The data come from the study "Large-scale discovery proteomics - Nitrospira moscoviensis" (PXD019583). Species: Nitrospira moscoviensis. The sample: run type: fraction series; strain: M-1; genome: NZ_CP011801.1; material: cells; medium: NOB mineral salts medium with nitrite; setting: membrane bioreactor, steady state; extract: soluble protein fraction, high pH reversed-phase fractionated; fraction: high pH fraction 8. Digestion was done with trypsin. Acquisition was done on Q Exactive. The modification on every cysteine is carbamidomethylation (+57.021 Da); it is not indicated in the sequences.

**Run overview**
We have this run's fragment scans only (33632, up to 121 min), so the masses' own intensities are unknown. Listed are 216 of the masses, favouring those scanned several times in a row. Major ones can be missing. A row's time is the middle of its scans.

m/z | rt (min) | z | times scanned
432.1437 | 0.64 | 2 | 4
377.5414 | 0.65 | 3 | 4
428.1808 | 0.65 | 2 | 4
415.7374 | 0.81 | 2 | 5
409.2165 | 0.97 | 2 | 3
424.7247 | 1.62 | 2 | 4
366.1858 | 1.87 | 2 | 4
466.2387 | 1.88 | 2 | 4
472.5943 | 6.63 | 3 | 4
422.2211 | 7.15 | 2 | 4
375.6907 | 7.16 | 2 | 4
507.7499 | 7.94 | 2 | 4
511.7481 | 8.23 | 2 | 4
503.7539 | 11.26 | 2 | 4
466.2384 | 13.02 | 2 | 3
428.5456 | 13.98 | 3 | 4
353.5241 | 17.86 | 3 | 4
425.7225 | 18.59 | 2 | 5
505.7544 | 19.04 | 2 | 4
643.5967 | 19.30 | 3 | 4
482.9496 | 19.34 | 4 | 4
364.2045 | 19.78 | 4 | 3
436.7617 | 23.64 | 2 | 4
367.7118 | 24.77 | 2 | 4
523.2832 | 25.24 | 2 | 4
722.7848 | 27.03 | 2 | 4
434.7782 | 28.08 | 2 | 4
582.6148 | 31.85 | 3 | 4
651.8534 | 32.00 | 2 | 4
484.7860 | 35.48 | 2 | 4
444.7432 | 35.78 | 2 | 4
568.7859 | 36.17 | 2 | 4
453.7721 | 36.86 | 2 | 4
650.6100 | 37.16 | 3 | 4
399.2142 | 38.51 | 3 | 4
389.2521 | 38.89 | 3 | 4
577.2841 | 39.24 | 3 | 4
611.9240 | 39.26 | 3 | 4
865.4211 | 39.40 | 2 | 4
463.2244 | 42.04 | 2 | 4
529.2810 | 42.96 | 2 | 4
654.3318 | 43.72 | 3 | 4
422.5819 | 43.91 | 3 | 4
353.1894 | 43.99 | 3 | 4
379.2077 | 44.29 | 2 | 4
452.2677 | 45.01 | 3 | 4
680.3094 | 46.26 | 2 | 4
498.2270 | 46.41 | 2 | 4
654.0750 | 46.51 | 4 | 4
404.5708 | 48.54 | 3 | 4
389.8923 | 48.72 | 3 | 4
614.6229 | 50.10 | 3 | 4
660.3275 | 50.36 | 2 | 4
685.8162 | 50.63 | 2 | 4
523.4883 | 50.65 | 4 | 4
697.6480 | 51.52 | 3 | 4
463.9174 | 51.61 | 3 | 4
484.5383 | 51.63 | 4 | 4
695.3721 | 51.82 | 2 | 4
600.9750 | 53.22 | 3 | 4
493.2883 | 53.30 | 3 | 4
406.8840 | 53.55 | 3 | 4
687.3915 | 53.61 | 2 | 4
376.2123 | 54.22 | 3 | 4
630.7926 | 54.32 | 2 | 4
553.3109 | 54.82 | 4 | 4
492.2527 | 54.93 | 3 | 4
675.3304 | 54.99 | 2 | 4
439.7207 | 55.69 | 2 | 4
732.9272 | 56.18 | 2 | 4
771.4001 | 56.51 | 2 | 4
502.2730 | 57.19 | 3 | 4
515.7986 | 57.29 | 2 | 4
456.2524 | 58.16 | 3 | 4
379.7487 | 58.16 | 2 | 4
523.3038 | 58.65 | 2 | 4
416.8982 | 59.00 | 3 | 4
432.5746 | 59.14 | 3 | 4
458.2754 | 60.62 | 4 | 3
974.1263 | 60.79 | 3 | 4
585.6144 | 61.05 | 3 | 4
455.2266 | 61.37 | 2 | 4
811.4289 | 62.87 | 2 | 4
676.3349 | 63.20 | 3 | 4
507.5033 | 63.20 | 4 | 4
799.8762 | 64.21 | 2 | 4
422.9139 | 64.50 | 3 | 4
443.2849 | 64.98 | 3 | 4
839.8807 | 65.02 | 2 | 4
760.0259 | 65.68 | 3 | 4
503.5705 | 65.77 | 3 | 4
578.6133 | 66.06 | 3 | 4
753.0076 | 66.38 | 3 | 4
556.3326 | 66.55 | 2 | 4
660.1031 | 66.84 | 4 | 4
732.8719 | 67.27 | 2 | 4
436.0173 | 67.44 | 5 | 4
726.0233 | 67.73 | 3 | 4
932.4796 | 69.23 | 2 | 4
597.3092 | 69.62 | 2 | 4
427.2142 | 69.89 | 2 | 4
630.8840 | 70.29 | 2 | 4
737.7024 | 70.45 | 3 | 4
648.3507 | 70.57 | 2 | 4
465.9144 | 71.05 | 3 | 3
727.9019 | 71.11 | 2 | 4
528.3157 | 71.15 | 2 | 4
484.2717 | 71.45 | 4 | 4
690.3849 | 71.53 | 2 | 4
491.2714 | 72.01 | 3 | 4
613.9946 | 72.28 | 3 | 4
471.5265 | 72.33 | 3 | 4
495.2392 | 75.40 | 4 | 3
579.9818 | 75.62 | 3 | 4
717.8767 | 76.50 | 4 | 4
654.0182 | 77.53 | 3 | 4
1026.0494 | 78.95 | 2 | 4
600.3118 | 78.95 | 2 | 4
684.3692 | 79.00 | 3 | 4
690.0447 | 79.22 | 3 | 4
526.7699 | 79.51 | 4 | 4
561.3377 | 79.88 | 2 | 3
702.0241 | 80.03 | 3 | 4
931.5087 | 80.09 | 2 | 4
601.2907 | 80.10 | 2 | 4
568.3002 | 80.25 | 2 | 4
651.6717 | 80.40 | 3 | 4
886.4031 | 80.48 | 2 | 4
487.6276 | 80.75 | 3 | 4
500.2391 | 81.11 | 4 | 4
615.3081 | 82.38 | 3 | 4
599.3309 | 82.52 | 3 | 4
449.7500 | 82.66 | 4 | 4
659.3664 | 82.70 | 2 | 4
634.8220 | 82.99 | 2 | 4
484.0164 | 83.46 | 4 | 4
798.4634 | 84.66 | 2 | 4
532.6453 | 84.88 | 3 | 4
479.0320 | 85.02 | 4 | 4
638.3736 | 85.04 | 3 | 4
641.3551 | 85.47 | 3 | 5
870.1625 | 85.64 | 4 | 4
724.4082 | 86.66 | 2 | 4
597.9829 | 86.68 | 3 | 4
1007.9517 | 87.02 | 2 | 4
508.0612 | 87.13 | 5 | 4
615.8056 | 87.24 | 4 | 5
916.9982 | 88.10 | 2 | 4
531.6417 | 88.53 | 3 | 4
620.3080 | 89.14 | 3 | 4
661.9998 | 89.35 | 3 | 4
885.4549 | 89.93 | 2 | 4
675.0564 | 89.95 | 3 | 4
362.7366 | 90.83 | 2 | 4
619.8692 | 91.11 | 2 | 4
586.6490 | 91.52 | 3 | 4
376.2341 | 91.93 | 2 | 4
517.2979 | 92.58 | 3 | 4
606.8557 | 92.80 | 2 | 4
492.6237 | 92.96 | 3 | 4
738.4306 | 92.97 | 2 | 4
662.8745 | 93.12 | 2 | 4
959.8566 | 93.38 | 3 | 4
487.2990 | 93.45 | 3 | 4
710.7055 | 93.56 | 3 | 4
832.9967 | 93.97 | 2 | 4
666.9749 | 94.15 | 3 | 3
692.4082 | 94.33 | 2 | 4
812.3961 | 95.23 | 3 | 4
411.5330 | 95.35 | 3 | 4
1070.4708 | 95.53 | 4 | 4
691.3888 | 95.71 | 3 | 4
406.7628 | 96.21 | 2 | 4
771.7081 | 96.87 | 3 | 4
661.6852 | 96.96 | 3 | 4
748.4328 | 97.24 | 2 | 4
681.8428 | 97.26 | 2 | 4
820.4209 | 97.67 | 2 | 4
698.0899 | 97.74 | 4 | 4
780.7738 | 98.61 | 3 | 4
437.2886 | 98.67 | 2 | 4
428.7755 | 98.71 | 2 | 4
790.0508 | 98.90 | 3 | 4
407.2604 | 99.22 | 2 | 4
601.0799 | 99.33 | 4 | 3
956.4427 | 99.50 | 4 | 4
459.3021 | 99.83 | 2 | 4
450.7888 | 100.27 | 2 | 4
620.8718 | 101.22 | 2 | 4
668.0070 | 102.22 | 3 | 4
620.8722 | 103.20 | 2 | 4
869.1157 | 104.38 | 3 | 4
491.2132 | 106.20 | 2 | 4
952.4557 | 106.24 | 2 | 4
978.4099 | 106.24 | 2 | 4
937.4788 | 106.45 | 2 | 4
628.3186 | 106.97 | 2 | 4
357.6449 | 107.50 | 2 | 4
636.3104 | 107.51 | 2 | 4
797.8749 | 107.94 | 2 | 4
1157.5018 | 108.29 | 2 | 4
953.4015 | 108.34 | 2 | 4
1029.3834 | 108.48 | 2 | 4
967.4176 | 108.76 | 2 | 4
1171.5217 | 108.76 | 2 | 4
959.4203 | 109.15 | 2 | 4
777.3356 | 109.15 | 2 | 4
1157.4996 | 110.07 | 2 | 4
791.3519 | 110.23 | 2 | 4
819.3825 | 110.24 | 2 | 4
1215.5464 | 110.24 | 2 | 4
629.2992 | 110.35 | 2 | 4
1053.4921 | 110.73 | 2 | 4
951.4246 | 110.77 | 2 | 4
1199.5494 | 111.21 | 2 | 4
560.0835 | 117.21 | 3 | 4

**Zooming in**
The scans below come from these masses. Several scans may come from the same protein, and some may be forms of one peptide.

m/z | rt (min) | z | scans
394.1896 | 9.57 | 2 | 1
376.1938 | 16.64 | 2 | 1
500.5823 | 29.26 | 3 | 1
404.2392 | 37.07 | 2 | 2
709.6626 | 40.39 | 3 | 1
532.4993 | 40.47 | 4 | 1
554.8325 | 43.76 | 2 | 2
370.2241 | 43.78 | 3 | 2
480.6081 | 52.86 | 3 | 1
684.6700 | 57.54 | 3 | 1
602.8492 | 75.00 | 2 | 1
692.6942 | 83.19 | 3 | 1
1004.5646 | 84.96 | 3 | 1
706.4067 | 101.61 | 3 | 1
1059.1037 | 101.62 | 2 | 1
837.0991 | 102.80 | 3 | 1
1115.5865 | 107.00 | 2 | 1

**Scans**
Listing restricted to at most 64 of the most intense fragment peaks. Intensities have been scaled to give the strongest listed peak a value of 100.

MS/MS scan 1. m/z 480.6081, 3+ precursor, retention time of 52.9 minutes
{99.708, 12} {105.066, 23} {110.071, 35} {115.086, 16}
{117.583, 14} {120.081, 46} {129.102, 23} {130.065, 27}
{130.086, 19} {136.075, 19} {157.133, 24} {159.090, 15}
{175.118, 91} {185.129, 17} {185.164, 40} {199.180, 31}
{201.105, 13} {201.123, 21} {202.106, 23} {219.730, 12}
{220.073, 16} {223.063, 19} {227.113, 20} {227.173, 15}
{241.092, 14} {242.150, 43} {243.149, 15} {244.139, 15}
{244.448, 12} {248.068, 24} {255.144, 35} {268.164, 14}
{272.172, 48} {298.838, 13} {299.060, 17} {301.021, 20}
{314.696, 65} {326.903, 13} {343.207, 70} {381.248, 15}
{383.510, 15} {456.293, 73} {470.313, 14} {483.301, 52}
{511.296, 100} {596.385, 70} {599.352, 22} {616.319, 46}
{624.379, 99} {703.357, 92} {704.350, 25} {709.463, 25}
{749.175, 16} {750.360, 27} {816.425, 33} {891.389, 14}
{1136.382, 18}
Potential peptides:
1. SRPGIILSCLAPR - high, 99%
What each peak is:
{99.708, 12}[n/a] {105.066, 23}[n/a] {110.071, 35}[n/a] {115.086, 16}[n/a]
{117.583, 14}[n/a] {120.081, 46}[n/a] {129.102, 23}[n/a] {130.065, 27}[n/a]
{130.086, 19}[n/a] {136.075, 19}[n/a] {157.133, 24}[internal LA-CO] {159.090, 15}[n/a]
{175.118, 91}[y1+] {185.129, 17}[internal LA] {185.164, 40}[n/a] {199.180, 31}[internal II-CO]
{201.105, 13}[n/a] {201.123, 21}[internal LS] {202.106, 23}[n/a] {219.730, 12}[n/a]
{220.073, 16}[internal SC-CO] {223.063, 19}[n/a] {227.113, 20}[b2-NH3+] {227.173, 15}[internal II]
{241.092, 14}[n/a] {242.150, 43}[n/a] {243.149, 15}[n/a] {244.139, 15}[b2+]
{244.448, 12}[n/a] {248.068, 24}[internal SC] {255.144, 35}[y2-NH3+] {268.164, 14}[internal PGI]
{272.172, 48}[y2+] {298.838, 13}[n/a] {299.060, 17}[n/a] {301.021, 20}[n/a]
{314.696, 65}[n/a] {326.903, 13}[n/a] {343.207, 70}[y3+] {381.248, 15}[internal PGII]
{383.510, 15}[n/a] {456.293, 73}[y4+] {470.313, 14}[n/a] {483.301, 52}[a5+]
{511.296, 100}[b5+] {596.385, 70}[a6+] {599.352, 22}[n/a] {616.319, 46}[y5+]
{624.379, 99}[b6+] {703.357, 92}[y6+] {704.350, 25}[n/a] {709.463, 25}[n/a]
{749.175, 16}[n/a] {750.360, 27}[n/a] {816.425, 33}[n/a] {891.389, 14}[n/a]
{1136.382, 18}[n/a]

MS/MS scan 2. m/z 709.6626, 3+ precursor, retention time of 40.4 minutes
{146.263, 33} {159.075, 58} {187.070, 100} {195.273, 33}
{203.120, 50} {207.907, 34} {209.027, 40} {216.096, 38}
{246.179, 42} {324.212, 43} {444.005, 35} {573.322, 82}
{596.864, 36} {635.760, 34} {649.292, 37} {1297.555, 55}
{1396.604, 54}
Potential peptides:
1. GETGGVMVVDDYGHHPTEVK - low, 60%
What each peak is:
{146.263, 33}[n/a] {159.075, 58}[a2+] {187.070, 100}[b2+] {195.273, 33}[n/a]
{203.120, 50}[n/a] {207.907, 34}[n/a] {209.027, 40}[n/a] {216.096, 38}[internal TGG]
{246.179, 42}[y2+] {324.212, 43}[n/a] {444.005, 35}[n/a] {573.322, 82}[y5+]
{596.864, 36}[n/a] {635.760, 34}[n/a] {649.292, 37}[y11++] {1297.555, 55}[y11+]
{1396.604, 54}[n/a]

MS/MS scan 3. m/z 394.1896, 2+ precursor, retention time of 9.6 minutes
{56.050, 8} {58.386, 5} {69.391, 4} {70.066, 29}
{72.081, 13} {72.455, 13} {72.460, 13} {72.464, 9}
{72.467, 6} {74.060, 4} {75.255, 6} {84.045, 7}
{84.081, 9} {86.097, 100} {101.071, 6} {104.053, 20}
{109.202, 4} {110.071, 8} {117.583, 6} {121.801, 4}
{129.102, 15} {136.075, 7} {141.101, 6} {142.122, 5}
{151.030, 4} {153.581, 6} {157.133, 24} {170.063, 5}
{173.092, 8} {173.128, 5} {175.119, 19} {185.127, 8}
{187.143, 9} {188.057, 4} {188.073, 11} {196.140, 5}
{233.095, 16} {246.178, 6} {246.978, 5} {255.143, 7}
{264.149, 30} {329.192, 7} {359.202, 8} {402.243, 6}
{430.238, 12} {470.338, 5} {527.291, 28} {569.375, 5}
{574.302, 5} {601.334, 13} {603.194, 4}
Potential peptides:
1. MEPASPR - fairly high, 95%
What each peak is:
{56.050, 8}[n/a] {58.386, 5}[n/a] {69.391, 4}[n/a] {70.066, 29}[Imm-P]
{72.081, 13}[n/a] {72.455, 13}[n/a] {72.460, 13}[n/a] {72.464, 9}[n/a]
{72.467, 6}[n/a] {74.060, 4}[n/a] {75.255, 6}[n/a] {84.045, 7}[Imm-E-H2O]
{84.081, 9}[n/a] {86.097, 100}[n/a] {101.071, 6}[n/a] {104.053, 20}[Imm-M]
{109.202, 4}[n/a] {110.071, 8}[n/a] {117.583, 6}[n/a] {121.801, 4}[n/a]
{129.102, 15}[n/a] {136.075, 7}[n/a] {141.101, 6}[n/a] {142.122, 5}[n/a]
{151.030, 4}[n/a] {153.581, 6}[n/a] {157.133, 24}[n/a] {170.063, 5}[n/a]
{173.092, 8}[n/a] {173.128, 5}[n/a] {175.119, 19}[y1+] {185.127, 8}[n/a]
{187.143, 9}[n/a] {188.057, 4}[n/a] {188.073, 11}[n/a] {196.140, 5}[n/a]
{233.095, 16}[a2+] {246.178, 6}[n/a] {246.978, 5}[n/a] {255.143, 7}[y2-NH3+]
{264.149, 30}[y5++] {329.192, 7}[n/a] {359.202, 8}[y3+] {402.243, 6}[n/a]
{430.238, 12}[y4+] {470.338, 5}[n/a] {527.291, 28}[y5+] {569.375, 5}[n/a]
{574.302, 5}[n/a] {601.334, 13}[n/a] {603.194, 4}[n/a]

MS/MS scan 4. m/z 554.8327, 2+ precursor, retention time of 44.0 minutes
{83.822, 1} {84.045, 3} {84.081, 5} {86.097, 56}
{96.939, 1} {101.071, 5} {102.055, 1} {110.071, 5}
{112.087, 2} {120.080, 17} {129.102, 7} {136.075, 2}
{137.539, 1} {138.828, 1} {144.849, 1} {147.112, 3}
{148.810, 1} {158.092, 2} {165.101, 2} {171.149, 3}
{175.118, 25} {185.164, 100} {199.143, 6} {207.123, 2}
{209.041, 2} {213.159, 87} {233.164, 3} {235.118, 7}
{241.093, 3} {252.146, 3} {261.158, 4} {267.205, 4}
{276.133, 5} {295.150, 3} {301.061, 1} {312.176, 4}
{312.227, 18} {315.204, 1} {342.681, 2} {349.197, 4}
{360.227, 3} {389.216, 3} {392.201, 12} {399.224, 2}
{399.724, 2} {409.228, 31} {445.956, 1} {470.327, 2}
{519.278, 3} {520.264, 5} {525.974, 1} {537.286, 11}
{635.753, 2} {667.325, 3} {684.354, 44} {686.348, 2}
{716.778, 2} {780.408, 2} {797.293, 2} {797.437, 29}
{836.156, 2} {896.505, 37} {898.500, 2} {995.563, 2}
Potential peptides:
1. LVVLFQPHR - high, 99%
What each peak is:
{83.822, 1}[n/a] {84.045, 3}[Imm-Q-NH3] {84.081, 5}[n/a] {86.097, 56}[Imm-L/I]
{96.939, 1}[n/a] {101.071, 5}[Imm-Q] {102.055, 1}[n/a] {110.071, 5}[Imm-H]
{112.087, 2}[Imm-R-NH3] {120.080, 17}[Imm-F] {129.102, 7}[n/a] {136.075, 2}[n/a]
{137.539, 1}[n/a] {138.828, 1}[n/a] {144.849, 1}[n/a] {147.112, 3}[n/a]
{148.810, 1}[n/a] {158.092, 2}[y1-NH3+] {165.101, 2}[n/a] {171.149, 3}[internal VV-CO]
{175.118, 25}[y1+] {185.164, 100}[a2+] {199.143, 6}[internal VV] {207.123, 2}[internal PH-CO]
{209.041, 2}[n/a] {213.159, 87}[b2+] {233.164, 3}[internal LF-CO] {235.118, 7}[internal PH]
{241.093, 3}[n/a] {252.146, 3}[n/a] {261.158, 4}[internal LF] {267.205, 4}[n/a]
{276.133, 5}[internal FQ] {295.150, 3}[y2-NH3+] {301.061, 1}[n/a] {312.176, 4}[y2+]
{312.227, 18}[b3+] {315.204, 1}[n/a] {342.681, 2}[y5++] {349.197, 4}[n/a]
{360.227, 3}[internal VLF] {389.216, 3}[internal LFQ] {392.201, 12}[y3-NH3+] {399.224, 2}[y6++]
{399.724, 2}[y6++ M+1] {409.228, 31}[y3+] {445.956, 1}[n/a] {470.327, 2}[n/a]
{519.278, 3}[y4-H2O+] {520.264, 5}[y4-NH3+] {525.974, 1}[n/a] {537.286, 11}[y4+]
{635.753, 2}[n/a] {667.325, 3}[y5-NH3+] {684.354, 44}[y5+] {686.348, 2}[n/a]
{716.778, 2}[n/a] {780.408, 2}[y6-NH3+] {797.293, 2}[n/a] {797.437, 29}[y6+]
{836.156, 2}[n/a] {896.505, 37}[y7+] {898.500, 2}[n/a] {995.563, 2}[n/a]

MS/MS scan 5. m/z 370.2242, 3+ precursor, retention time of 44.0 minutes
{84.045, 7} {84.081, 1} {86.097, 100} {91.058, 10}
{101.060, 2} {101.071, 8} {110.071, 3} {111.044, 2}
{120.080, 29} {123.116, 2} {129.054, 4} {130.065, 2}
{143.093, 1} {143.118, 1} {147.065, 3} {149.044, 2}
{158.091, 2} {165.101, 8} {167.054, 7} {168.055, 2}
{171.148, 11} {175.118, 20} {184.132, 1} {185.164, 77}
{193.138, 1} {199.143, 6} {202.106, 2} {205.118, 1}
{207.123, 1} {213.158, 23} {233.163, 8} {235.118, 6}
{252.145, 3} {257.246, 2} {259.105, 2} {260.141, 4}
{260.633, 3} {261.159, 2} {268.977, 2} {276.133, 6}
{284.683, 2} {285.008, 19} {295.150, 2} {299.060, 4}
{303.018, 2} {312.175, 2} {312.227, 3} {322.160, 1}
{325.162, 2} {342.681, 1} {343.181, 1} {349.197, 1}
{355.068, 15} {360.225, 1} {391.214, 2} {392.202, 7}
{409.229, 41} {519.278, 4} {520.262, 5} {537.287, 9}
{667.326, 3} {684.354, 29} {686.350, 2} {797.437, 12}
Same neutral mass as scan 4, in a different charge state and at about the same time. Recurring here: that scan's b3+, y1+, y2+, y3+, y4+, y5+, y5++ and y6+.
Potential peptides:
1. LVVLFQPHR - high, 99%
What each peak is:
{84.045, 7}[Imm-Q-NH3] {84.081, 1}[n/a] {86.097, 100}[Imm-L/I] {91.058, 10}[n/a]
{101.060, 2}[n/a] {101.071, 8}[Imm-Q] {110.071, 3}[Imm-H] {111.044, 2}[n/a]
{120.080, 29}[Imm-F] {123.116, 2}[n/a] {129.054, 4}[n/a] {130.065, 2}[n/a]
{143.093, 1}[n/a] {143.118, 1}[n/a] {147.065, 3}[n/a] {149.044, 2}[n/a]
{158.091, 2}[y1-NH3+] {165.101, 8}[n/a] {167.054, 7}[n/a] {168.055, 2}[n/a]
{171.148, 11}[internal VV-CO] {175.118, 20}[y1+] {184.132, 1}[n/a] {185.164, 77}[a2+]
{193.138, 1}[n/a] {199.143, 6}[internal VV] {202.106, 2}[n/a] {205.118, 1}[y3++]
{207.123, 1}[internal PH-CO] {213.158, 23}[b2+] {233.163, 8}[internal LF-CO] {235.118, 6}[internal PH]
{252.145, 3}[n/a] {257.246, 2}[n/a] {259.105, 2}[n/a] {260.141, 4}[n/a]
{260.633, 3}[y4-NH3++] {261.159, 2}[internal LF] {268.977, 2}[n/a] {276.133, 6}[internal FQ]
{284.683, 2}[n/a] {285.008, 19}[n/a] {295.150, 2}[y2-NH3+] {299.060, 4}[n/a]
{303.018, 2}[n/a] {312.175, 2}[y2+] {312.227, 3}[b3+] {322.160, 1}[n/a]
{325.162, 2}[n/a] {342.681, 1}[y5++] {343.181, 1}[n/a] {349.197, 1}[n/a]
{355.068, 15}[n/a] {360.225, 1}[internal VLF] {391.214, 2}[n/a] {392.202, 7}[y3-NH3+]
{409.229, 41}[y3+] {519.278, 4}[y4-H2O+] {520.262, 5}[y4-NH3+] {537.287, 9}[y4+]
{667.326, 3}[y5-NH3+] {684.354, 29}[y5+] {686.350, 2}[n/a] {797.437, 12}[y6+]

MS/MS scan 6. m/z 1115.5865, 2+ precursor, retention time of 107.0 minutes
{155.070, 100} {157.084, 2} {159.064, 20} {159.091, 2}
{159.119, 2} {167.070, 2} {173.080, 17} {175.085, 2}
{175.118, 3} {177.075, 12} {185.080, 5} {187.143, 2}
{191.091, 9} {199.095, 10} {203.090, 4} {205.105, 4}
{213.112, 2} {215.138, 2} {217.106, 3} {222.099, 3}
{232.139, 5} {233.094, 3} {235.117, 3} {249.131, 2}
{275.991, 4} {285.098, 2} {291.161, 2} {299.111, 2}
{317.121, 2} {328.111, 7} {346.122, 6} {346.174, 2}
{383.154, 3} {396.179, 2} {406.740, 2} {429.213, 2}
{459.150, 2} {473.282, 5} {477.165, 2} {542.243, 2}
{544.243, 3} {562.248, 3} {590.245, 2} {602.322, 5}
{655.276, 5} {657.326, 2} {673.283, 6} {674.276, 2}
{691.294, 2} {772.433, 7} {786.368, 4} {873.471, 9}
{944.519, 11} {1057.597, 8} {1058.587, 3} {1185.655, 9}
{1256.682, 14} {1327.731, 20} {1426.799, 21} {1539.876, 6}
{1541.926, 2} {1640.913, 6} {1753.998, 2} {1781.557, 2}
Potential peptides:
1. EDTMLTIVAAQLATGIEQLGR - high, 99%
What each peak is:
{155.070, 100}[n/a] {157.084, 2}[n/a] {159.064, 20}[n/a] {159.091, 2}[n/a]
{159.119, 2}[n/a] {167.070, 2}[n/a] {173.080, 17}[n/a] {175.085, 2}[n/a]
{175.118, 3}[y1+] {177.075, 12}[n/a] {185.080, 5}[n/a] {187.143, 2}[n/a]
{191.091, 9}[n/a] {199.095, 10}[n/a] {203.090, 4}[n/a] {205.105, 4}[n/a]
{213.112, 2}[n/a] {215.138, 2}[n/a] {217.106, 3}[n/a] {222.099, 3}[n/a]
{232.139, 5}[y2+] {233.094, 3}[n/a] {235.117, 3}[n/a] {249.131, 2}[n/a]
{275.991, 4}[n/a] {285.098, 2}[n/a] {291.161, 2}[n/a] {299.111, 2}[n/a]
{317.121, 2}[n/a] {328.111, 7}[b3-H2O+] {346.122, 6}[b3+] {346.174, 2}[n/a]
{383.154, 3}[n/a] {396.179, 2}[n/a] {406.740, 2}[n/a] {429.213, 2}[n/a]
{459.150, 2}[b4-H2O+] {473.282, 5}[y4+] {477.165, 2}[b4+] {542.243, 2}[n/a]
{544.243, 3}[n/a] {562.248, 3}[a5+] {590.245, 2}[b5+] {602.322, 5}[y5+]
{655.276, 5}[n/a] {657.326, 2}[n/a] {673.283, 6}[b6-H2O+] {674.276, 2}[n/a]
{691.294, 2}[b6+] {772.433, 7}[y7+] {786.368, 4}[b7-H2O+] {873.471, 9}[y8+]
{944.519, 11}[y9+] {1057.597, 8}[y10+] {1058.587, 3}[n/a] {1185.655, 9}[y11+]
{1256.682, 14}[y12+] {1327.731, 20}[y13+] {1426.799, 21}[y14+] {1539.876, 6}[y15+]
{1541.926, 2}[n/a] {1640.913, 6}[y16+] {1753.998, 2}[y17+] {1781.557, 2}[n/a]

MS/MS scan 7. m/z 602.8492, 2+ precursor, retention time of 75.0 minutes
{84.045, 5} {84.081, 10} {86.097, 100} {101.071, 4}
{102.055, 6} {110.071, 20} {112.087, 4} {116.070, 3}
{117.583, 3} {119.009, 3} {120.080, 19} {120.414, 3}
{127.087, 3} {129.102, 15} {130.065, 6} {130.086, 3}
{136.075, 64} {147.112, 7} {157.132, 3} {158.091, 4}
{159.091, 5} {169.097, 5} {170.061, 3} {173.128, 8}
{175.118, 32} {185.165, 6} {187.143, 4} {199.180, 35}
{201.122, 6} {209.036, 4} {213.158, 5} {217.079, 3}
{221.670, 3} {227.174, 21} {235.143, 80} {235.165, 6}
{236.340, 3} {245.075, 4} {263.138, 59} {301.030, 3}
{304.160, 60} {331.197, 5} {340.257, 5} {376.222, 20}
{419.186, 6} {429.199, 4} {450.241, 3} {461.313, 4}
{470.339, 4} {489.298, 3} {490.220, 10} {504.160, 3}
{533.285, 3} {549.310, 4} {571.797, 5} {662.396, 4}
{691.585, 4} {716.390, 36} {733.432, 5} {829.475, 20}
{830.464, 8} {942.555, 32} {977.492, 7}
Potential peptides:
1. YVLILLADER - high, 99%
What each peak is:
{84.045, 5}[Imm-E-H2O] {84.081, 10}[n/a] {86.097, 100}[Imm-L/I] {101.071, 4}[n/a]
{102.055, 6}[Imm-E] {110.071, 20}[n/a] {112.087, 4}[Imm-R-NH3] {116.070, 3}[n/a]
{117.583, 3}[n/a] {119.009, 3}[n/a] {120.080, 19}[n/a] {120.414, 3}[n/a]
{127.087, 3}[n/a] {129.102, 15}[n/a] {130.065, 6}[n/a] {130.086, 3}[n/a]
{136.075, 64}[Imm-Y] {147.112, 7}[n/a] {157.132, 3}[n/a] {158.091, 4}[y1-NH3+]
{159.091, 5}[n/a] {169.097, 5}[n/a] {170.061, 3}[n/a] {173.128, 8}[n/a]
{175.118, 32}[y1+] {185.165, 6}[internal VL-CO] {187.143, 4}[n/a] {199.180, 35}[n/a]
{201.122, 6}[n/a] {209.036, 4}[n/a] {213.158, 5}[internal VL] {217.079, 3}[internal DE-CO]
{221.670, 3}[n/a] {227.174, 21}[n/a] {235.143, 80}[a2+] {235.165, 6}[n/a]
{236.340, 3}[n/a] {245.075, 4}[internal DE] {263.138, 59}[b2+] {301.030, 3}[n/a]
{304.160, 60}[y2+] {331.197, 5}[n/a] {340.257, 5}[internal LIL] {376.222, 20}[b3+]
{419.186, 6}[y3+] {429.199, 4}[internal LADE] {450.241, 3}[n/a] {461.313, 4}[n/a]
{470.339, 4}[n/a] {489.298, 3}[n/a] {490.220, 10}[y4+] {504.160, 3}[n/a]
{533.285, 3}[n/a] {549.310, 4}[n/a] {571.797, 5}[n/a] {662.396, 4}[n/a]
{691.585, 4}[n/a] {716.390, 36}[y6+] {733.432, 5}[n/a] {829.475, 20}[y7+]
{830.464, 8}[n/a] {942.555, 32}[y8+] {977.492, 7}[n/a]
Probably co-isolated: LIEDAIVAFGR/2 at m/z 602.34, with 227.174 [b2+] | 450.241 [y4+] | 549.310 [y5+] | 662.396 [y6+] | 733.432 [y7+]

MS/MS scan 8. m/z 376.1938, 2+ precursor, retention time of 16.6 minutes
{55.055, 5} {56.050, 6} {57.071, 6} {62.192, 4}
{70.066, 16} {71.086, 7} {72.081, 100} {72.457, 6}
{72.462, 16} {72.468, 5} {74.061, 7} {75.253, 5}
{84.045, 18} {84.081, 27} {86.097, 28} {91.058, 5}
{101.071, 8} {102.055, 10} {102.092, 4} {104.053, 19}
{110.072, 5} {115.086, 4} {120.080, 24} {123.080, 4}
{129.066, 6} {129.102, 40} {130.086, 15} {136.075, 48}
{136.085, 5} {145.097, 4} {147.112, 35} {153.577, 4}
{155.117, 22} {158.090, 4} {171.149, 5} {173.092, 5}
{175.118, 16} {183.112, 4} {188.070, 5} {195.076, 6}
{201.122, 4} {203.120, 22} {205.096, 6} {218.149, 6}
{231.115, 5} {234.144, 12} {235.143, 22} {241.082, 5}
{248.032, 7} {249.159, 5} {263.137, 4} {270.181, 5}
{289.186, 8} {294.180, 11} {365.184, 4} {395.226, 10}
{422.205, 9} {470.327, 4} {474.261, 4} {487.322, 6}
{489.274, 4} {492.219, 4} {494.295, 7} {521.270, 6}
Potential peptides:
1. VMVGMSK - high, 99%
What each peak is:
{55.055, 5}[n/a] {56.050, 6}[n/a] {57.071, 6}[n/a] {62.192, 4}[n/a]
{70.066, 16}[n/a] {71.086, 7}[n/a] {72.081, 100}[Imm-V] {72.457, 6}[n/a]
{72.462, 16}[n/a] {72.468, 5}[n/a] {74.061, 7}[n/a] {75.253, 5}[n/a]
{84.045, 18}[n/a] {84.081, 27}[Imm-K-NH3] {86.097, 28}[n/a] {91.058, 5}[n/a]
{101.071, 8}[n/a] {102.055, 10}[n/a] {102.092, 4}[n/a] {104.053, 19}[Imm-M]
{110.072, 5}[n/a] {115.086, 4}[n/a] {120.080, 24}[n/a] {123.080, 4}[n/a]
{129.066, 6}[n/a] {129.102, 40}[y1-H2O+] {130.086, 15}[y1-NH3+] {136.075, 48}[n/a]
{136.085, 5}[n/a] {145.097, 4}[n/a] {147.112, 35}[y1+] {153.577, 4}[n/a]
{155.117, 22}[n/a] {158.090, 4}[n/a] {171.149, 5}[n/a] {173.092, 5}[n/a]
{175.118, 16}[n/a] {183.112, 4}[n/a] {188.070, 5}[n/a] {195.076, 6}[n/a]
{201.122, 4}[n/a] {203.120, 22}[a2+] {205.096, 6}[n/a] {218.149, 6}[n/a]
{231.115, 5}[b2+] {234.144, 12}[y2+] {235.143, 22}[n/a] {241.082, 5}[n/a]
{248.032, 7}[n/a] {249.159, 5}[n/a] {263.137, 4}[n/a] {270.181, 5}[n/a]
{289.186, 8}[n/a] {294.180, 11}[n/a] {365.184, 4}[y3+] {395.226, 10}[n/a]
{422.205, 9}[y4+] {470.327, 4}[n/a] {474.261, 4}[n/a] {487.322, 6}[n/a]
{489.274, 4}[n/a] {492.219, 4}[n/a] {494.295, 7}[n/a] {521.270, 6}[y5+]

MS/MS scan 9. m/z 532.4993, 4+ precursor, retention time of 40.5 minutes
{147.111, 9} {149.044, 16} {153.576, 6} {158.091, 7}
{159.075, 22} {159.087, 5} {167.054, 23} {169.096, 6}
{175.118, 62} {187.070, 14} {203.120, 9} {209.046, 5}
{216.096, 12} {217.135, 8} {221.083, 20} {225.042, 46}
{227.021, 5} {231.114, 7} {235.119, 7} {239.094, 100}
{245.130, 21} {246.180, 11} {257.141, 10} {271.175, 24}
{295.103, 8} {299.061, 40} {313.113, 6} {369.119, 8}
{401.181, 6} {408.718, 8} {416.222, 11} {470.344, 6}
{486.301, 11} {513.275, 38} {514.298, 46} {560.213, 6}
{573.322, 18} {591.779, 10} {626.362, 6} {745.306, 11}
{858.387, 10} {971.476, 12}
Potential peptides:
1. GETGGVMVVDDYGHHPTEVK - fairly high, 90%
What each peak is:
{147.111, 9}[y1+] {149.044, 16}[n/a] {153.576, 6}[n/a] {158.091, 7}[n/a]
{159.075, 22}[a2+] {159.087, 5}[n/a] {167.054, 23}[n/a] {169.096, 6}[n/a]
{175.118, 62}[n/a] {187.070, 14}[b2+] {203.120, 9}[n/a] {209.046, 5}[n/a]
{216.096, 12}[n/a] {217.135, 8}[n/a] {221.083, 20}[n/a] {225.042, 46}[n/a]
{227.021, 5}[n/a] {231.114, 7}[n/a] {235.119, 7}[n/a] {239.094, 100}[n/a]
{245.130, 21}[n/a] {246.180, 11}[y2+] {257.141, 10}[n/a] {271.175, 24}[n/a]
{295.103, 8}[n/a] {299.061, 40}[n/a] {313.113, 6}[n/a] {369.119, 8}[n/a]
{401.181, 6}[n/a] {408.718, 8}[n/a] {416.222, 11}[n/a] {470.344, 6}[n/a]
{486.301, 11}[n/a] {513.275, 38}[n/a] {514.298, 46}[n/a] {560.213, 6}[n/a]
{573.322, 18}[y5+] {591.779, 10}[y10++] {626.362, 6}[n/a] {745.306, 11}[n/a]
{858.387, 10}[n/a] {971.476, 12}[n/a]

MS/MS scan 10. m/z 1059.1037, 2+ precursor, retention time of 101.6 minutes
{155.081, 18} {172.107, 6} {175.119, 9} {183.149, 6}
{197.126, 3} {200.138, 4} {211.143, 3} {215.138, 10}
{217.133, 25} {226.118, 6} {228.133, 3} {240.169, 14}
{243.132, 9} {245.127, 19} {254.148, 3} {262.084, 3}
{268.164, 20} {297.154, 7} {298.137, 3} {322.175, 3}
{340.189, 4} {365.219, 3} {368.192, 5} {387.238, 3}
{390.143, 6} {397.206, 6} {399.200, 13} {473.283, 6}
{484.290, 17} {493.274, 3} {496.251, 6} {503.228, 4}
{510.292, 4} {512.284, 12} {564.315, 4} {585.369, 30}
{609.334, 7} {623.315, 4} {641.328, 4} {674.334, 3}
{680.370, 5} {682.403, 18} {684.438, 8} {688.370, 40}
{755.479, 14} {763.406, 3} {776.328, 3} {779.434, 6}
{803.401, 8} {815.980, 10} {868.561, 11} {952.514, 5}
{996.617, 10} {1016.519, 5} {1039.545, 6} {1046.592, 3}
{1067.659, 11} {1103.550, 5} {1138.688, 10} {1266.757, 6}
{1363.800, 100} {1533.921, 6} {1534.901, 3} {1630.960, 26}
Potential peptides:
1. EIPFPGLPGAAAQIAVPLVTR - high, 99%
What each peak is:
{155.081, 18}[internal PG] {172.107, 6}[n/a] {175.119, 9}[y1+] {183.149, 6}[internal IP-CO]
{197.126, 3}[internal VP] {200.138, 4}[n/a] {211.143, 3}[internal IP] {215.138, 10}[a2+]
{217.133, 25}[internal PF-CO] {226.118, 6}[internal PGA] {228.133, 3}[n/a] {240.169, 14}[n/a]
{243.132, 9}[b2+] {245.127, 19}[internal PF] {254.148, 3}[n/a] {262.084, 3}[n/a]
{268.164, 20}[internal PGL] {297.154, 7}[internal PGAA] {298.137, 3}[n/a] {322.175, 3}[b3-H2O+]
{340.189, 4}[b3+] {365.219, 3}[internal PGLP] {368.192, 5}[internal PGAAA] {387.238, 3}[n/a]
{390.143, 6}[n/a] {397.206, 6}[n/a] {399.200, 13}[internal PFPG] {473.283, 6}[n/a]
{484.290, 17}[n/a] {493.274, 3}[internal PGLPGA] {496.251, 6}[internal PGAAAQ] {503.228, 4}[n/a]
{510.292, 4}[n/a] {512.284, 12}[internal PFPGL] {564.315, 4}[n/a] {585.369, 30}[y5+]
{609.334, 7}[internal PFPGLP] {623.315, 4}[b6-H2O+] {641.328, 4}[b6+] {674.334, 3}[n/a]
{680.370, 5}[n/a] {682.403, 18}[y14++] {684.438, 8}[y6+] {688.370, 40}[n/a]
{755.479, 14}[y7+] {763.406, 3}[n/a] {776.328, 3}[n/a] {779.434, 6}[n/a]
{803.401, 8}[n/a] {815.980, 10}[y17++] {868.561, 11}[y8+] {952.514, 5}[n/a]
{996.617, 10}[y9+] {1016.519, 5}[n/a] {1039.545, 6}[n/a] {1046.592, 3}[n/a]
{1067.659, 11}[y10+] {1103.550, 5}[n/a] {1138.688, 10}[y11+] {1266.757, 6}[y13+]
{1363.800, 100}[y14+] {1533.921, 6}[y16+] {1534.901, 3}[n/a] {1630.960, 26}[y17+]

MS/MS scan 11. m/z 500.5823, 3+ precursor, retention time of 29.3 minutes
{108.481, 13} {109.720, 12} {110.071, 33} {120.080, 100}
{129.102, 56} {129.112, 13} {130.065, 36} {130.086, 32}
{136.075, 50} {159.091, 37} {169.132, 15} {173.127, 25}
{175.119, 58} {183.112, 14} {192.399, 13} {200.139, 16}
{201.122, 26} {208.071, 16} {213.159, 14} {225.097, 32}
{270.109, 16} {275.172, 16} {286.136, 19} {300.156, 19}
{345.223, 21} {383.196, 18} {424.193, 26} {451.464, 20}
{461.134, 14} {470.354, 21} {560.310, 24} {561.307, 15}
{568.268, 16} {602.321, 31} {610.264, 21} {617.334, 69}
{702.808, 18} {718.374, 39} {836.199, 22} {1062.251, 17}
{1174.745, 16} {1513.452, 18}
Potential peptides:
1. SHGAAWATTGSQGLR - high, 99%
What each peak is:
{108.481, 13}[n/a] {109.720, 12}[n/a] {110.071, 33}[Imm-H] {120.080, 100}[n/a]
{129.102, 56}[n/a] {129.112, 13}[Imm-R] {130.065, 36}[n/a] {130.086, 32}[n/a]
{136.075, 50}[n/a] {159.091, 37}[Imm-W] {169.132, 15}[n/a] {173.127, 25}[n/a]
{175.119, 58}[y1+] {183.112, 14}[n/a] {192.399, 13}[n/a] {200.139, 16}[n/a]
{201.122, 26}[n/a] {208.071, 16}[n/a] {213.159, 14}[n/a] {225.097, 32}[b2+]
{270.109, 16}[n/a] {275.172, 16}[n/a] {286.136, 19}[n/a] {300.156, 19}[n/a]
{345.223, 21}[y3+] {383.196, 18}[n/a] {424.193, 26}[b5+] {451.464, 20}[n/a]
{461.134, 14}[n/a] {470.354, 21}[n/a] {560.310, 24}[y5+] {561.307, 15}[n/a]
{568.268, 16}[n/a] {602.321, 31}[n/a] {610.264, 21}[b6+] {617.334, 69}[y6+]
{702.808, 18}[n/a] {718.374, 39}[y7+] {836.199, 22}[n/a] {1062.251, 17}[n/a]
{1174.745, 16}[n/a] {1513.452, 18}[n/a]

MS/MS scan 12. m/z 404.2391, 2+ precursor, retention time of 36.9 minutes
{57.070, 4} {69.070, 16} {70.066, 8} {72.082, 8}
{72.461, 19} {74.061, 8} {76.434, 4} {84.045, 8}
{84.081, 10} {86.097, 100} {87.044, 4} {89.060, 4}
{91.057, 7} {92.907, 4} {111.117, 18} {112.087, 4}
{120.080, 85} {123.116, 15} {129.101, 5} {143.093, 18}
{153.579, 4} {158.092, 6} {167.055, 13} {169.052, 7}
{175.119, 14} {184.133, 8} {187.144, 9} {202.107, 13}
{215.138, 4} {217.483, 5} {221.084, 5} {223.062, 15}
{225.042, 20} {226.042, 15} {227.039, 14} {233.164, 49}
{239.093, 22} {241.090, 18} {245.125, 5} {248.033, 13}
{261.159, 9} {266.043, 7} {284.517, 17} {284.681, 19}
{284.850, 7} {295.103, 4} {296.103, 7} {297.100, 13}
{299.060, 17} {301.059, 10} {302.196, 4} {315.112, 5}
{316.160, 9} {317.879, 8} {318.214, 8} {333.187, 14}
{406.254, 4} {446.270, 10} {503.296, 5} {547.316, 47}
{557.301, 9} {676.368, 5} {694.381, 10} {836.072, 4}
Potential peptides:
1. LFTIASR - high, 99%
What each peak is:
{57.070, 4}[n/a] {69.070, 16}[n/a] {70.066, 8}[n/a] {72.082, 8}[n/a]
{72.461, 19}[n/a] {74.061, 8}[Imm-T] {76.434, 4}[n/a] {84.045, 8}[n/a]
{84.081, 10}[n/a] {86.097, 100}[Imm-L/I] {87.044, 4}[n/a] {89.060, 4}[n/a]
{91.057, 7}[n/a] {92.907, 4}[n/a] {111.117, 18}[n/a] {112.087, 4}[Imm-R-NH3]
{120.080, 85}[Imm-F] {123.116, 15}[n/a] {129.101, 5}[n/a] {143.093, 18}[n/a]
{153.579, 4}[n/a] {158.092, 6}[y1-NH3+] {167.055, 13}[n/a] {169.052, 7}[n/a]
{175.119, 14}[y1+] {184.133, 8}[n/a] {187.144, 9}[internal TI-CO] {202.107, 13}[n/a]
{215.138, 4}[internal TI] {217.483, 5}[n/a] {221.084, 5}[n/a] {223.062, 15}[n/a]
{225.042, 20}[n/a] {226.042, 15}[n/a] {227.039, 14}[n/a] {233.164, 49}[a2+]
{239.093, 22}[n/a] {241.090, 18}[n/a] {245.125, 5}[y2-NH3+] {248.033, 13}[n/a]
{261.159, 9}[b2+] {266.043, 7}[n/a] {284.517, 17}[n/a] {284.681, 19}[n/a]
{284.850, 7}[n/a] {295.103, 4}[n/a] {296.103, 7}[n/a] {297.100, 13}[n/a]
{299.060, 17}[n/a] {301.059, 10}[n/a] {302.196, 4}[n/a] {315.112, 5}[n/a]
{316.160, 9}[y3-NH3+] {317.879, 8}[n/a] {318.214, 8}[n/a] {333.187, 14}[y3+]
{406.254, 4}[n/a] {446.270, 10}[y4+] {503.296, 5}[n/a] {547.316, 47}[y5+]
{557.301, 9}[n/a] {676.368, 5}[y6-H2O+] {694.381, 10}[y6+] {836.072, 4}[n/a]

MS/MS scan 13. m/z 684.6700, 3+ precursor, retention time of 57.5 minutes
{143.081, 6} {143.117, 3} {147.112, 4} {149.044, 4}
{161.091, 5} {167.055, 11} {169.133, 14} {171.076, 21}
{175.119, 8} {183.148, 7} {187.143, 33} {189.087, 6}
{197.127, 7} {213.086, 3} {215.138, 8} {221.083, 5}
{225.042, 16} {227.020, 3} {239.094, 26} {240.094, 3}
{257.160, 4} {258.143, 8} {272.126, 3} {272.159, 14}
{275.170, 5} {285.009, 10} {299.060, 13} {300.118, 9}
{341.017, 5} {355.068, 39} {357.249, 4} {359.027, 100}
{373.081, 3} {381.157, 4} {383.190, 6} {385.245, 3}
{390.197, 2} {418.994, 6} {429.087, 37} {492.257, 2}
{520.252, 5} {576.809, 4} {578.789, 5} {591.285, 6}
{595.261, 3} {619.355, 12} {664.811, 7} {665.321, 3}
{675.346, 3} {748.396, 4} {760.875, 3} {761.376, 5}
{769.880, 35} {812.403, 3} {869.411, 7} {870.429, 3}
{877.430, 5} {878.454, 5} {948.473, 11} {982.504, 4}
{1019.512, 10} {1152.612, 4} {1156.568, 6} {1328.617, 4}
Potential peptides:
1. STEPVPIGDHAAEEPSFIR - high, 99%
What each peak is:
{143.081, 6}[n/a] {143.117, 3}[n/a] {147.112, 4}[n/a] {149.044, 4}[n/a]
{161.091, 5}[a2+] {167.055, 11}[n/a] {169.133, 14}[n/a] {171.076, 21}[b2-H2O+]
{175.119, 8}[y1+] {183.148, 7}[n/a] {187.143, 33}[n/a] {189.087, 6}[b2+]
{197.127, 7}[n/a] {213.086, 3}[n/a] {215.138, 8}[n/a] {221.083, 5}[n/a]
{225.042, 16}[n/a] {227.020, 3}[n/a] {239.094, 26}[n/a] {240.094, 3}[n/a]
{257.160, 4}[n/a] {258.143, 8}[n/a] {272.126, 3}[n/a] {272.159, 14}[n/a]
{275.170, 5}[n/a] {285.009, 10}[n/a] {299.060, 13}[n/a] {300.118, 9}[b3-H2O+]
{341.017, 5}[n/a] {355.068, 39}[n/a] {357.249, 4}[n/a] {359.027, 100}[n/a]
{373.081, 3}[n/a] {381.157, 4}[n/a] {383.190, 6}[internal PIGD] {385.245, 3}[n/a]
{390.197, 2}[n/a] {418.994, 6}[n/a] {429.087, 37}[n/a] {492.257, 2}[n/a]
{520.252, 5}[internal PIGDH] {576.809, 4}[n/a] {578.789, 5}[y10++] {591.285, 6}[internal PIGDHA]
{595.261, 3}[n/a] {619.355, 12}[y5+] {664.811, 7}[y12++] {665.321, 3}[n/a]
{675.346, 3}[n/a] {748.396, 4}[y6+] {760.875, 3}[y14-H2O++] {761.376, 5}[y14-H2O++ M+1]
{769.880, 35}[y14++] {812.403, 3}[n/a] {869.411, 7}[n/a] {870.429, 3}[n/a]
{877.430, 5}[y7+] {878.454, 5}[n/a] {948.473, 11}[y8+] {982.504, 4}[n/a]
{1019.512, 10}[y9+] {1152.612, 4}[n/a] {1156.568, 6}[y10+] {1328.617, 4}[y12+]
Probably co-isolated: TIGLIGHWVDQK/2 at m/z 683.87, with 147.112 [y1+] | 215.138 [b2+] | 272.159 [b3+] | 275.170 [y2+] | 385.245 [b4+] | 390.197 [y3+] | 675.346 [y5+] | 812.403 [y6+] | 982.504 [y8+] | 1152.612 [y10+]

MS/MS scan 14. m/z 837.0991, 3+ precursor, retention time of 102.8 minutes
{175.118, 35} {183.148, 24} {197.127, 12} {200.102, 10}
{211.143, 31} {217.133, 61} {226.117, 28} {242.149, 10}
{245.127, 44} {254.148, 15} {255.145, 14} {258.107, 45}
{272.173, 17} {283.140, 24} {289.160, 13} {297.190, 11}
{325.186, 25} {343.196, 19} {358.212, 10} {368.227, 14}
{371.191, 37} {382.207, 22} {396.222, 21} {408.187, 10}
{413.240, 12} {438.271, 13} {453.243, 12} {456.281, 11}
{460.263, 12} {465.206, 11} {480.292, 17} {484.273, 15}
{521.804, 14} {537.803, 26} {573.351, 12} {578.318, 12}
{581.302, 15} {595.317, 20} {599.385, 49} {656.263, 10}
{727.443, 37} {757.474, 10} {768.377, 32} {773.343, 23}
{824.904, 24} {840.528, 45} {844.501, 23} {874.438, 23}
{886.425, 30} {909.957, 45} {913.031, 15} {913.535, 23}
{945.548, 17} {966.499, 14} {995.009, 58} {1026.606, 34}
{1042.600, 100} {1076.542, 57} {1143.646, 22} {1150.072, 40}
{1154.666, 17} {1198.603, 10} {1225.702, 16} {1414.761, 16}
Potential peptides:
1. IPFYGLAVLCADDDRLSALFPR - high, 99%
What each peak is:
{175.118, 35}[y1+] {183.148, 24}[a2+] {197.127, 12}[n/a] {200.102, 10}[n/a]
{211.143, 31}[b2+] {217.133, 61}[n/a] {226.117, 28}[n/a] {242.149, 10}[internal GLA]
{245.127, 44}[n/a] {254.148, 15}[n/a] {255.145, 14}[y2-NH3+] {258.107, 45}[n/a]
{272.173, 17}[y2+] {283.140, 24}[n/a] {289.160, 13}[n/a] {297.190, 11}[n/a]
{325.186, 25}[n/a] {343.196, 19}[n/a] {358.212, 10}[b3+] {368.227, 14}[n/a]
{371.191, 37}[n/a] {382.207, 22}[n/a] {396.222, 21}[n/a] {408.187, 10}[internal PFY]
{413.240, 12}[n/a] {438.271, 13}[n/a] {453.243, 12}[n/a] {456.281, 11}[n/a]
{460.263, 12}[n/a] {465.206, 11}[n/a] {480.292, 17}[y8++] {484.273, 15}[n/a]
{521.804, 14}[n/a] {537.803, 26}[y9++] {573.351, 12}[n/a] {578.318, 12}[n/a]
{581.302, 15}[n/a] {595.317, 20}[y10++] {599.385, 49}[n/a] {656.263, 10}[n/a]
{727.443, 37}[n/a] {757.474, 10}[n/a] {768.377, 32}[n/a] {773.343, 23}[n/a]
{824.904, 24}[y14++] {840.528, 45}[n/a] {844.501, 23}[n/a] {874.438, 23}[y15++]
{886.425, 30}[n/a] {909.957, 45}[y16++] {913.031, 15}[n/a] {913.535, 23}[n/a]
{945.548, 17}[n/a] {966.499, 14}[y17++] {995.009, 58}[y18++] {1026.606, 34}[n/a]
{1042.600, 100}[n/a] {1076.542, 57}[y19++] {1143.646, 22}[n/a] {1150.072, 40}[y20++]
{1154.666, 17}[n/a] {1198.603, 10}[y21++] {1225.702, 16}[n/a] {1414.761, 16}[n/a]

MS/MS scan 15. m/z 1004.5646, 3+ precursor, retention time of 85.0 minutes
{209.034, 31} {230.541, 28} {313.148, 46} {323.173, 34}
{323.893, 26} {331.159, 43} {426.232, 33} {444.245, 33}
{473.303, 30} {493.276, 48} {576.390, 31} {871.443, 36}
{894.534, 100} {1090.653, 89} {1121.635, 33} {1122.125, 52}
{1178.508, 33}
Potential peptides:
1. ITASAINVGSGTIQTSHGLLPVPGPAVAALAK - low, 60%
What each peak is:
{209.034, 31}[n/a] {230.541, 28}[n/a] {313.148, 46}[n/a] {323.173, 34}[n/a]
{323.893, 26}[n/a] {331.159, 43}[internal TASA] {426.232, 33}[b5-H2O+] {444.245, 33}[b5+]
{473.303, 30}[y5+] {493.276, 48}[internal PGPAVA] {576.390, 31}[n/a] {871.443, 36}[n/a]
{894.534, 100}[y10+] {1090.653, 89}[y12+] {1121.635, 33}[y24++] {1122.125, 52}[n/a]
{1178.508, 33}[n/a]

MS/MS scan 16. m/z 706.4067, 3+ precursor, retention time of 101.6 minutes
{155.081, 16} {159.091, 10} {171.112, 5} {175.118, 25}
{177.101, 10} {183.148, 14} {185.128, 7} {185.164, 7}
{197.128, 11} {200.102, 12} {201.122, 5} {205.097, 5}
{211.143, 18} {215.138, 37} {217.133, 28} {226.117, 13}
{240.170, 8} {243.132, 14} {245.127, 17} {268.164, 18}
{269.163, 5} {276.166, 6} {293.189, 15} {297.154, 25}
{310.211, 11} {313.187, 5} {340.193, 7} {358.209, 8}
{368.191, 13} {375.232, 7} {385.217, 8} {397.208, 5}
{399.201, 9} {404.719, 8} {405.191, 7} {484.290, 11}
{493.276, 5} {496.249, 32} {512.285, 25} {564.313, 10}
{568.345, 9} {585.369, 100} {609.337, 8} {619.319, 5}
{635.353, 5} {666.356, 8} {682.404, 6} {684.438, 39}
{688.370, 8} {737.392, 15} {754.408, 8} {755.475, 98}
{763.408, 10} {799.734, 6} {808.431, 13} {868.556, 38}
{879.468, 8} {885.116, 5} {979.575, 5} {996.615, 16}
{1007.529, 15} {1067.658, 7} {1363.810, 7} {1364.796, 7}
Same neutral mass as scan 10, at another charge and at about the same time. Recurring here: that scan's y5+, y6+, y7+, y8+, y9+, y10+, y14+ and y14++.
Potential peptides:
1. EIPFPGLPGAAAQIAVPLVTR - high, 99%
What each peak is:
{155.081, 16}[internal PG] {159.091, 10}[n/a] {171.112, 5}[internal GL] {175.118, 25}[y1+]
{177.101, 10}[n/a] {183.148, 14}[internal IP-CO] {185.128, 7}[internal IA] {185.164, 7}[n/a]
{197.128, 11}[internal VP] {200.102, 12}[internal AQ] {201.122, 5}[internal VT] {205.097, 5}[n/a]
{211.143, 18}[internal IP] {215.138, 37}[a2+] {217.133, 28}[internal PF-CO] {226.117, 13}[internal PGA]
{240.170, 8}[n/a] {243.132, 14}[b2+] {245.127, 17}[internal PF] {268.164, 18}[internal PGL]
{269.163, 5}[n/a] {276.166, 6}[y2+] {293.189, 15}[y5++] {297.154, 25}[internal PGAA]
{310.211, 11}[internal VPL] {313.187, 5}[internal AQI] {340.193, 7}[n/a] {358.209, 8}[y3-NH3+]
{368.191, 13}[internal PGAAA] {375.232, 7}[y3+] {385.217, 8}[n/a] {397.208, 5}[n/a]
{399.201, 9}[internal PFPG] {404.719, 8}[n/a] {405.191, 7}[n/a] {484.290, 11}[n/a]
{493.276, 5}[internal PGLPGA] {496.249, 32}[internal PGAAAQ] {512.285, 25}[internal PFPGL] {564.313, 10}[n/a]
{568.345, 9}[y5-NH3+] {585.369, 100}[y5+] {609.337, 8}[internal PFPGLP] {619.319, 5}[n/a]
{635.353, 5}[n/a] {666.356, 8}[n/a] {682.404, 6}[y14++] {684.438, 39}[y6+]
{688.370, 8}[n/a] {737.392, 15}[n/a] {754.408, 8}[b7+] {755.475, 98}[y7+]
{763.408, 10}[n/a] {799.734, 6}[n/a] {808.431, 13}[n/a] {868.556, 38}[y8+]
{879.468, 8}[n/a] {885.116, 5}[n/a] {979.575, 5}[n/a] {996.615, 16}[y9+]
{1007.529, 15}[n/a] {1067.658, 7}[y10+] {1363.810, 7}[y14+] {1364.796, 7}[n/a]

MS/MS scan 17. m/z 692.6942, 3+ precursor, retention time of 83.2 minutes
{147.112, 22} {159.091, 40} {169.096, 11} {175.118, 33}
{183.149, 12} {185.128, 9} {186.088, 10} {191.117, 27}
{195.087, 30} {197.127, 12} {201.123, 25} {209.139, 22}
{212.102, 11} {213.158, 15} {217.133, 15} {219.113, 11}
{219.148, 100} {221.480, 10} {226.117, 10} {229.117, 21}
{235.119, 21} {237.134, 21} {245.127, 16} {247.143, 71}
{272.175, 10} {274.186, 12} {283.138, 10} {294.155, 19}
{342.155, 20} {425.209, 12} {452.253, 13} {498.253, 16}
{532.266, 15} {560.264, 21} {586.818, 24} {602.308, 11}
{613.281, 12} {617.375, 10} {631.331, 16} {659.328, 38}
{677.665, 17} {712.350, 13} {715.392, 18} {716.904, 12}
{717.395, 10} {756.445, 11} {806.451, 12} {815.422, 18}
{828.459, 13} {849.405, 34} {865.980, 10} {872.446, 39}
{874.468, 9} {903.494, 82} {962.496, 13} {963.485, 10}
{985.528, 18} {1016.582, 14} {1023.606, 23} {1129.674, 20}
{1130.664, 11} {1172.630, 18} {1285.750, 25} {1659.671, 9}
Potential peptides: no reliable match
Some peaks fit a peptide that may have been co-isolated: AFFGHVPFPLLHVDTSYK/3 at m/z 692.36, with 147.112 [y1+] | 219.113 [b2+] | 498.253 [y4+] | 560.264 [b5+] | 613.281 [y5+] | 659.328 [b6+] | 712.350 [y6+] | 849.405 [y7+] | 962.496 [y8+] | 1172.630 [y10+]

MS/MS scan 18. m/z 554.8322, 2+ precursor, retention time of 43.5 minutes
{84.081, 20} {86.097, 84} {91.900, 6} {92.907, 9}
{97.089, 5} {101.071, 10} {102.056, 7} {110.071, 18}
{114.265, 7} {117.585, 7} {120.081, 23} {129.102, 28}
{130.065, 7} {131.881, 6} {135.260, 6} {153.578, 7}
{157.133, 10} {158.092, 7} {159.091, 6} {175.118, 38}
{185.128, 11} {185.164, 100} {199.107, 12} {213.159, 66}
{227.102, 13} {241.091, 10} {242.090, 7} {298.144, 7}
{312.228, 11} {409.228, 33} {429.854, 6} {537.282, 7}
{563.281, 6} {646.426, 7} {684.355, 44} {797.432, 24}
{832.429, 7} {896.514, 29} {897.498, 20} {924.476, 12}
Same neutral mass as scan 5, at another charge and at about the same time. Recurring here: scan 5's b2+, b3+, y1+, y3+, y4+, y5+ and y6+.
Potential peptides:
1. LVVLFQPHR - high, 99%
What each peak is:
{84.081, 20}[n/a] {86.097, 84}[Imm-L/I] {91.900, 6}[n/a] {92.907, 9}[n/a]
{97.089, 5}[n/a] {101.071, 10}[Imm-Q] {102.056, 7}[n/a] {110.071, 18}[Imm-H]
{114.265, 7}[n/a] {117.585, 7}[n/a] {120.081, 23}[Imm-F] {129.102, 28}[n/a]
{130.065, 7}[n/a] {131.881, 6}[n/a] {135.260, 6}[n/a] {153.578, 7}[n/a]
{157.133, 10}[n/a] {158.092, 7}[y1-NH3+] {159.091, 6}[n/a] {175.118, 38}[y1+]
{185.128, 11}[n/a] {185.164, 100}[a2+] {199.107, 12}[n/a] {213.159, 66}[b2+]
{227.102, 13}[n/a] {241.091, 10}[n/a] {242.090, 7}[n/a] {298.144, 7}[n/a]
{312.228, 11}[b3+] {409.228, 33}[y3+] {429.854, 6}[n/a] {537.282, 7}[y4+]
{563.281, 6}[n/a] {646.426, 7}[n/a] {684.355, 44}[y5+] {797.432, 24}[y6+]
{832.429, 7}[n/a] {896.514, 29}[y7+] {897.498, 20}[n/a] {924.476, 12}[n/a]

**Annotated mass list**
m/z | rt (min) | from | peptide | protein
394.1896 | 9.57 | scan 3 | MEPASPR | Putative phytochrome sensor protein (A0A0K2G7K2)
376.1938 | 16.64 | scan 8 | VMVGMSK | Uncharacterized protein (A0A0K2GD43)
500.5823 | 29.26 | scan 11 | SHGAAWATTGSQGLR | murC
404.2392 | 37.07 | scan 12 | LFTIASR | Putative phytochrome sensor protein (A0A0K2G7K2)
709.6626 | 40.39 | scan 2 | GETGGVMVVDDYGHHPTEVK (uncertain) | murC, if the peptide is right
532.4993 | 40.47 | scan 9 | GETGGVMVVDDYGHHPTEVK | murC
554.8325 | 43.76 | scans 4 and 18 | LVVLFQPHR | murC
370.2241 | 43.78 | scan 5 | LVVLFQPHR | murC
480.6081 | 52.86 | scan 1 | SRPGIILSCLAPR | Putative nickel insertion protein (A0A0K2G7U4)
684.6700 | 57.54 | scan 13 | STEPVPIGDHAAEEPSFIR | Uncharacterized protein (A0A0K2GD43)
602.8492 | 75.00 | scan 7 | YVLILLADER | Putative phytochrome sensor protein (A0A0K2G7K2)
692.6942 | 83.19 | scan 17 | unassigned | -
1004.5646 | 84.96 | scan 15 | ITASAINVGSGTIQTSHGLLPVPGPAVAALAK (uncertain) | Putative nickel insertion protein (A0A0K2G7U4), if the peptide is right
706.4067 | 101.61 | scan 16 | EIPFPGLPGAAAQIAVPLVTR | Putative phytochrome sensor protein (A0A0K2G7K2)
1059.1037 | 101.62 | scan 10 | EIPFPGLPGAAAQIAVPLVTR | Putative phytochrome sensor protein (A0A0K2G7K2)
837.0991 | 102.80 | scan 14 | IPFYGLAVLCADDDRLSALFPR | murC
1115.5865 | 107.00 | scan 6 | EDTMLTIVAAQLATGIEQLGR | Putative phytochrome sensor protein (A0A0K2G7K2)

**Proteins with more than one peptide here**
- Scans 3, 6, 7, 10, 12 and 16: 5 peptides of Putative phytochrome sensor protein (NITMOv2_0464, A0A0K2G7K2). These scans cover residues 1-7, 192-201, 205-211, 270-290 and 311-331 of its 460 residues.
- Scans 4, 5, 9, 11, 14 and 18: 4 peptides of UDP-N-acetylmuramate--L-alanine ligase (murC, A0A0K2G878). These scans cover residues 19-33, 242-263, 357-376 and 391-399 of its 499 residues. Scan 2 may belong here too.
- Scans 8 and 13: 2 peptides of Uncharacterized protein (NITMOv2_2369, A0A0K2GD43). These scans cover residues 2-20 and 62-68 of its 145 residues.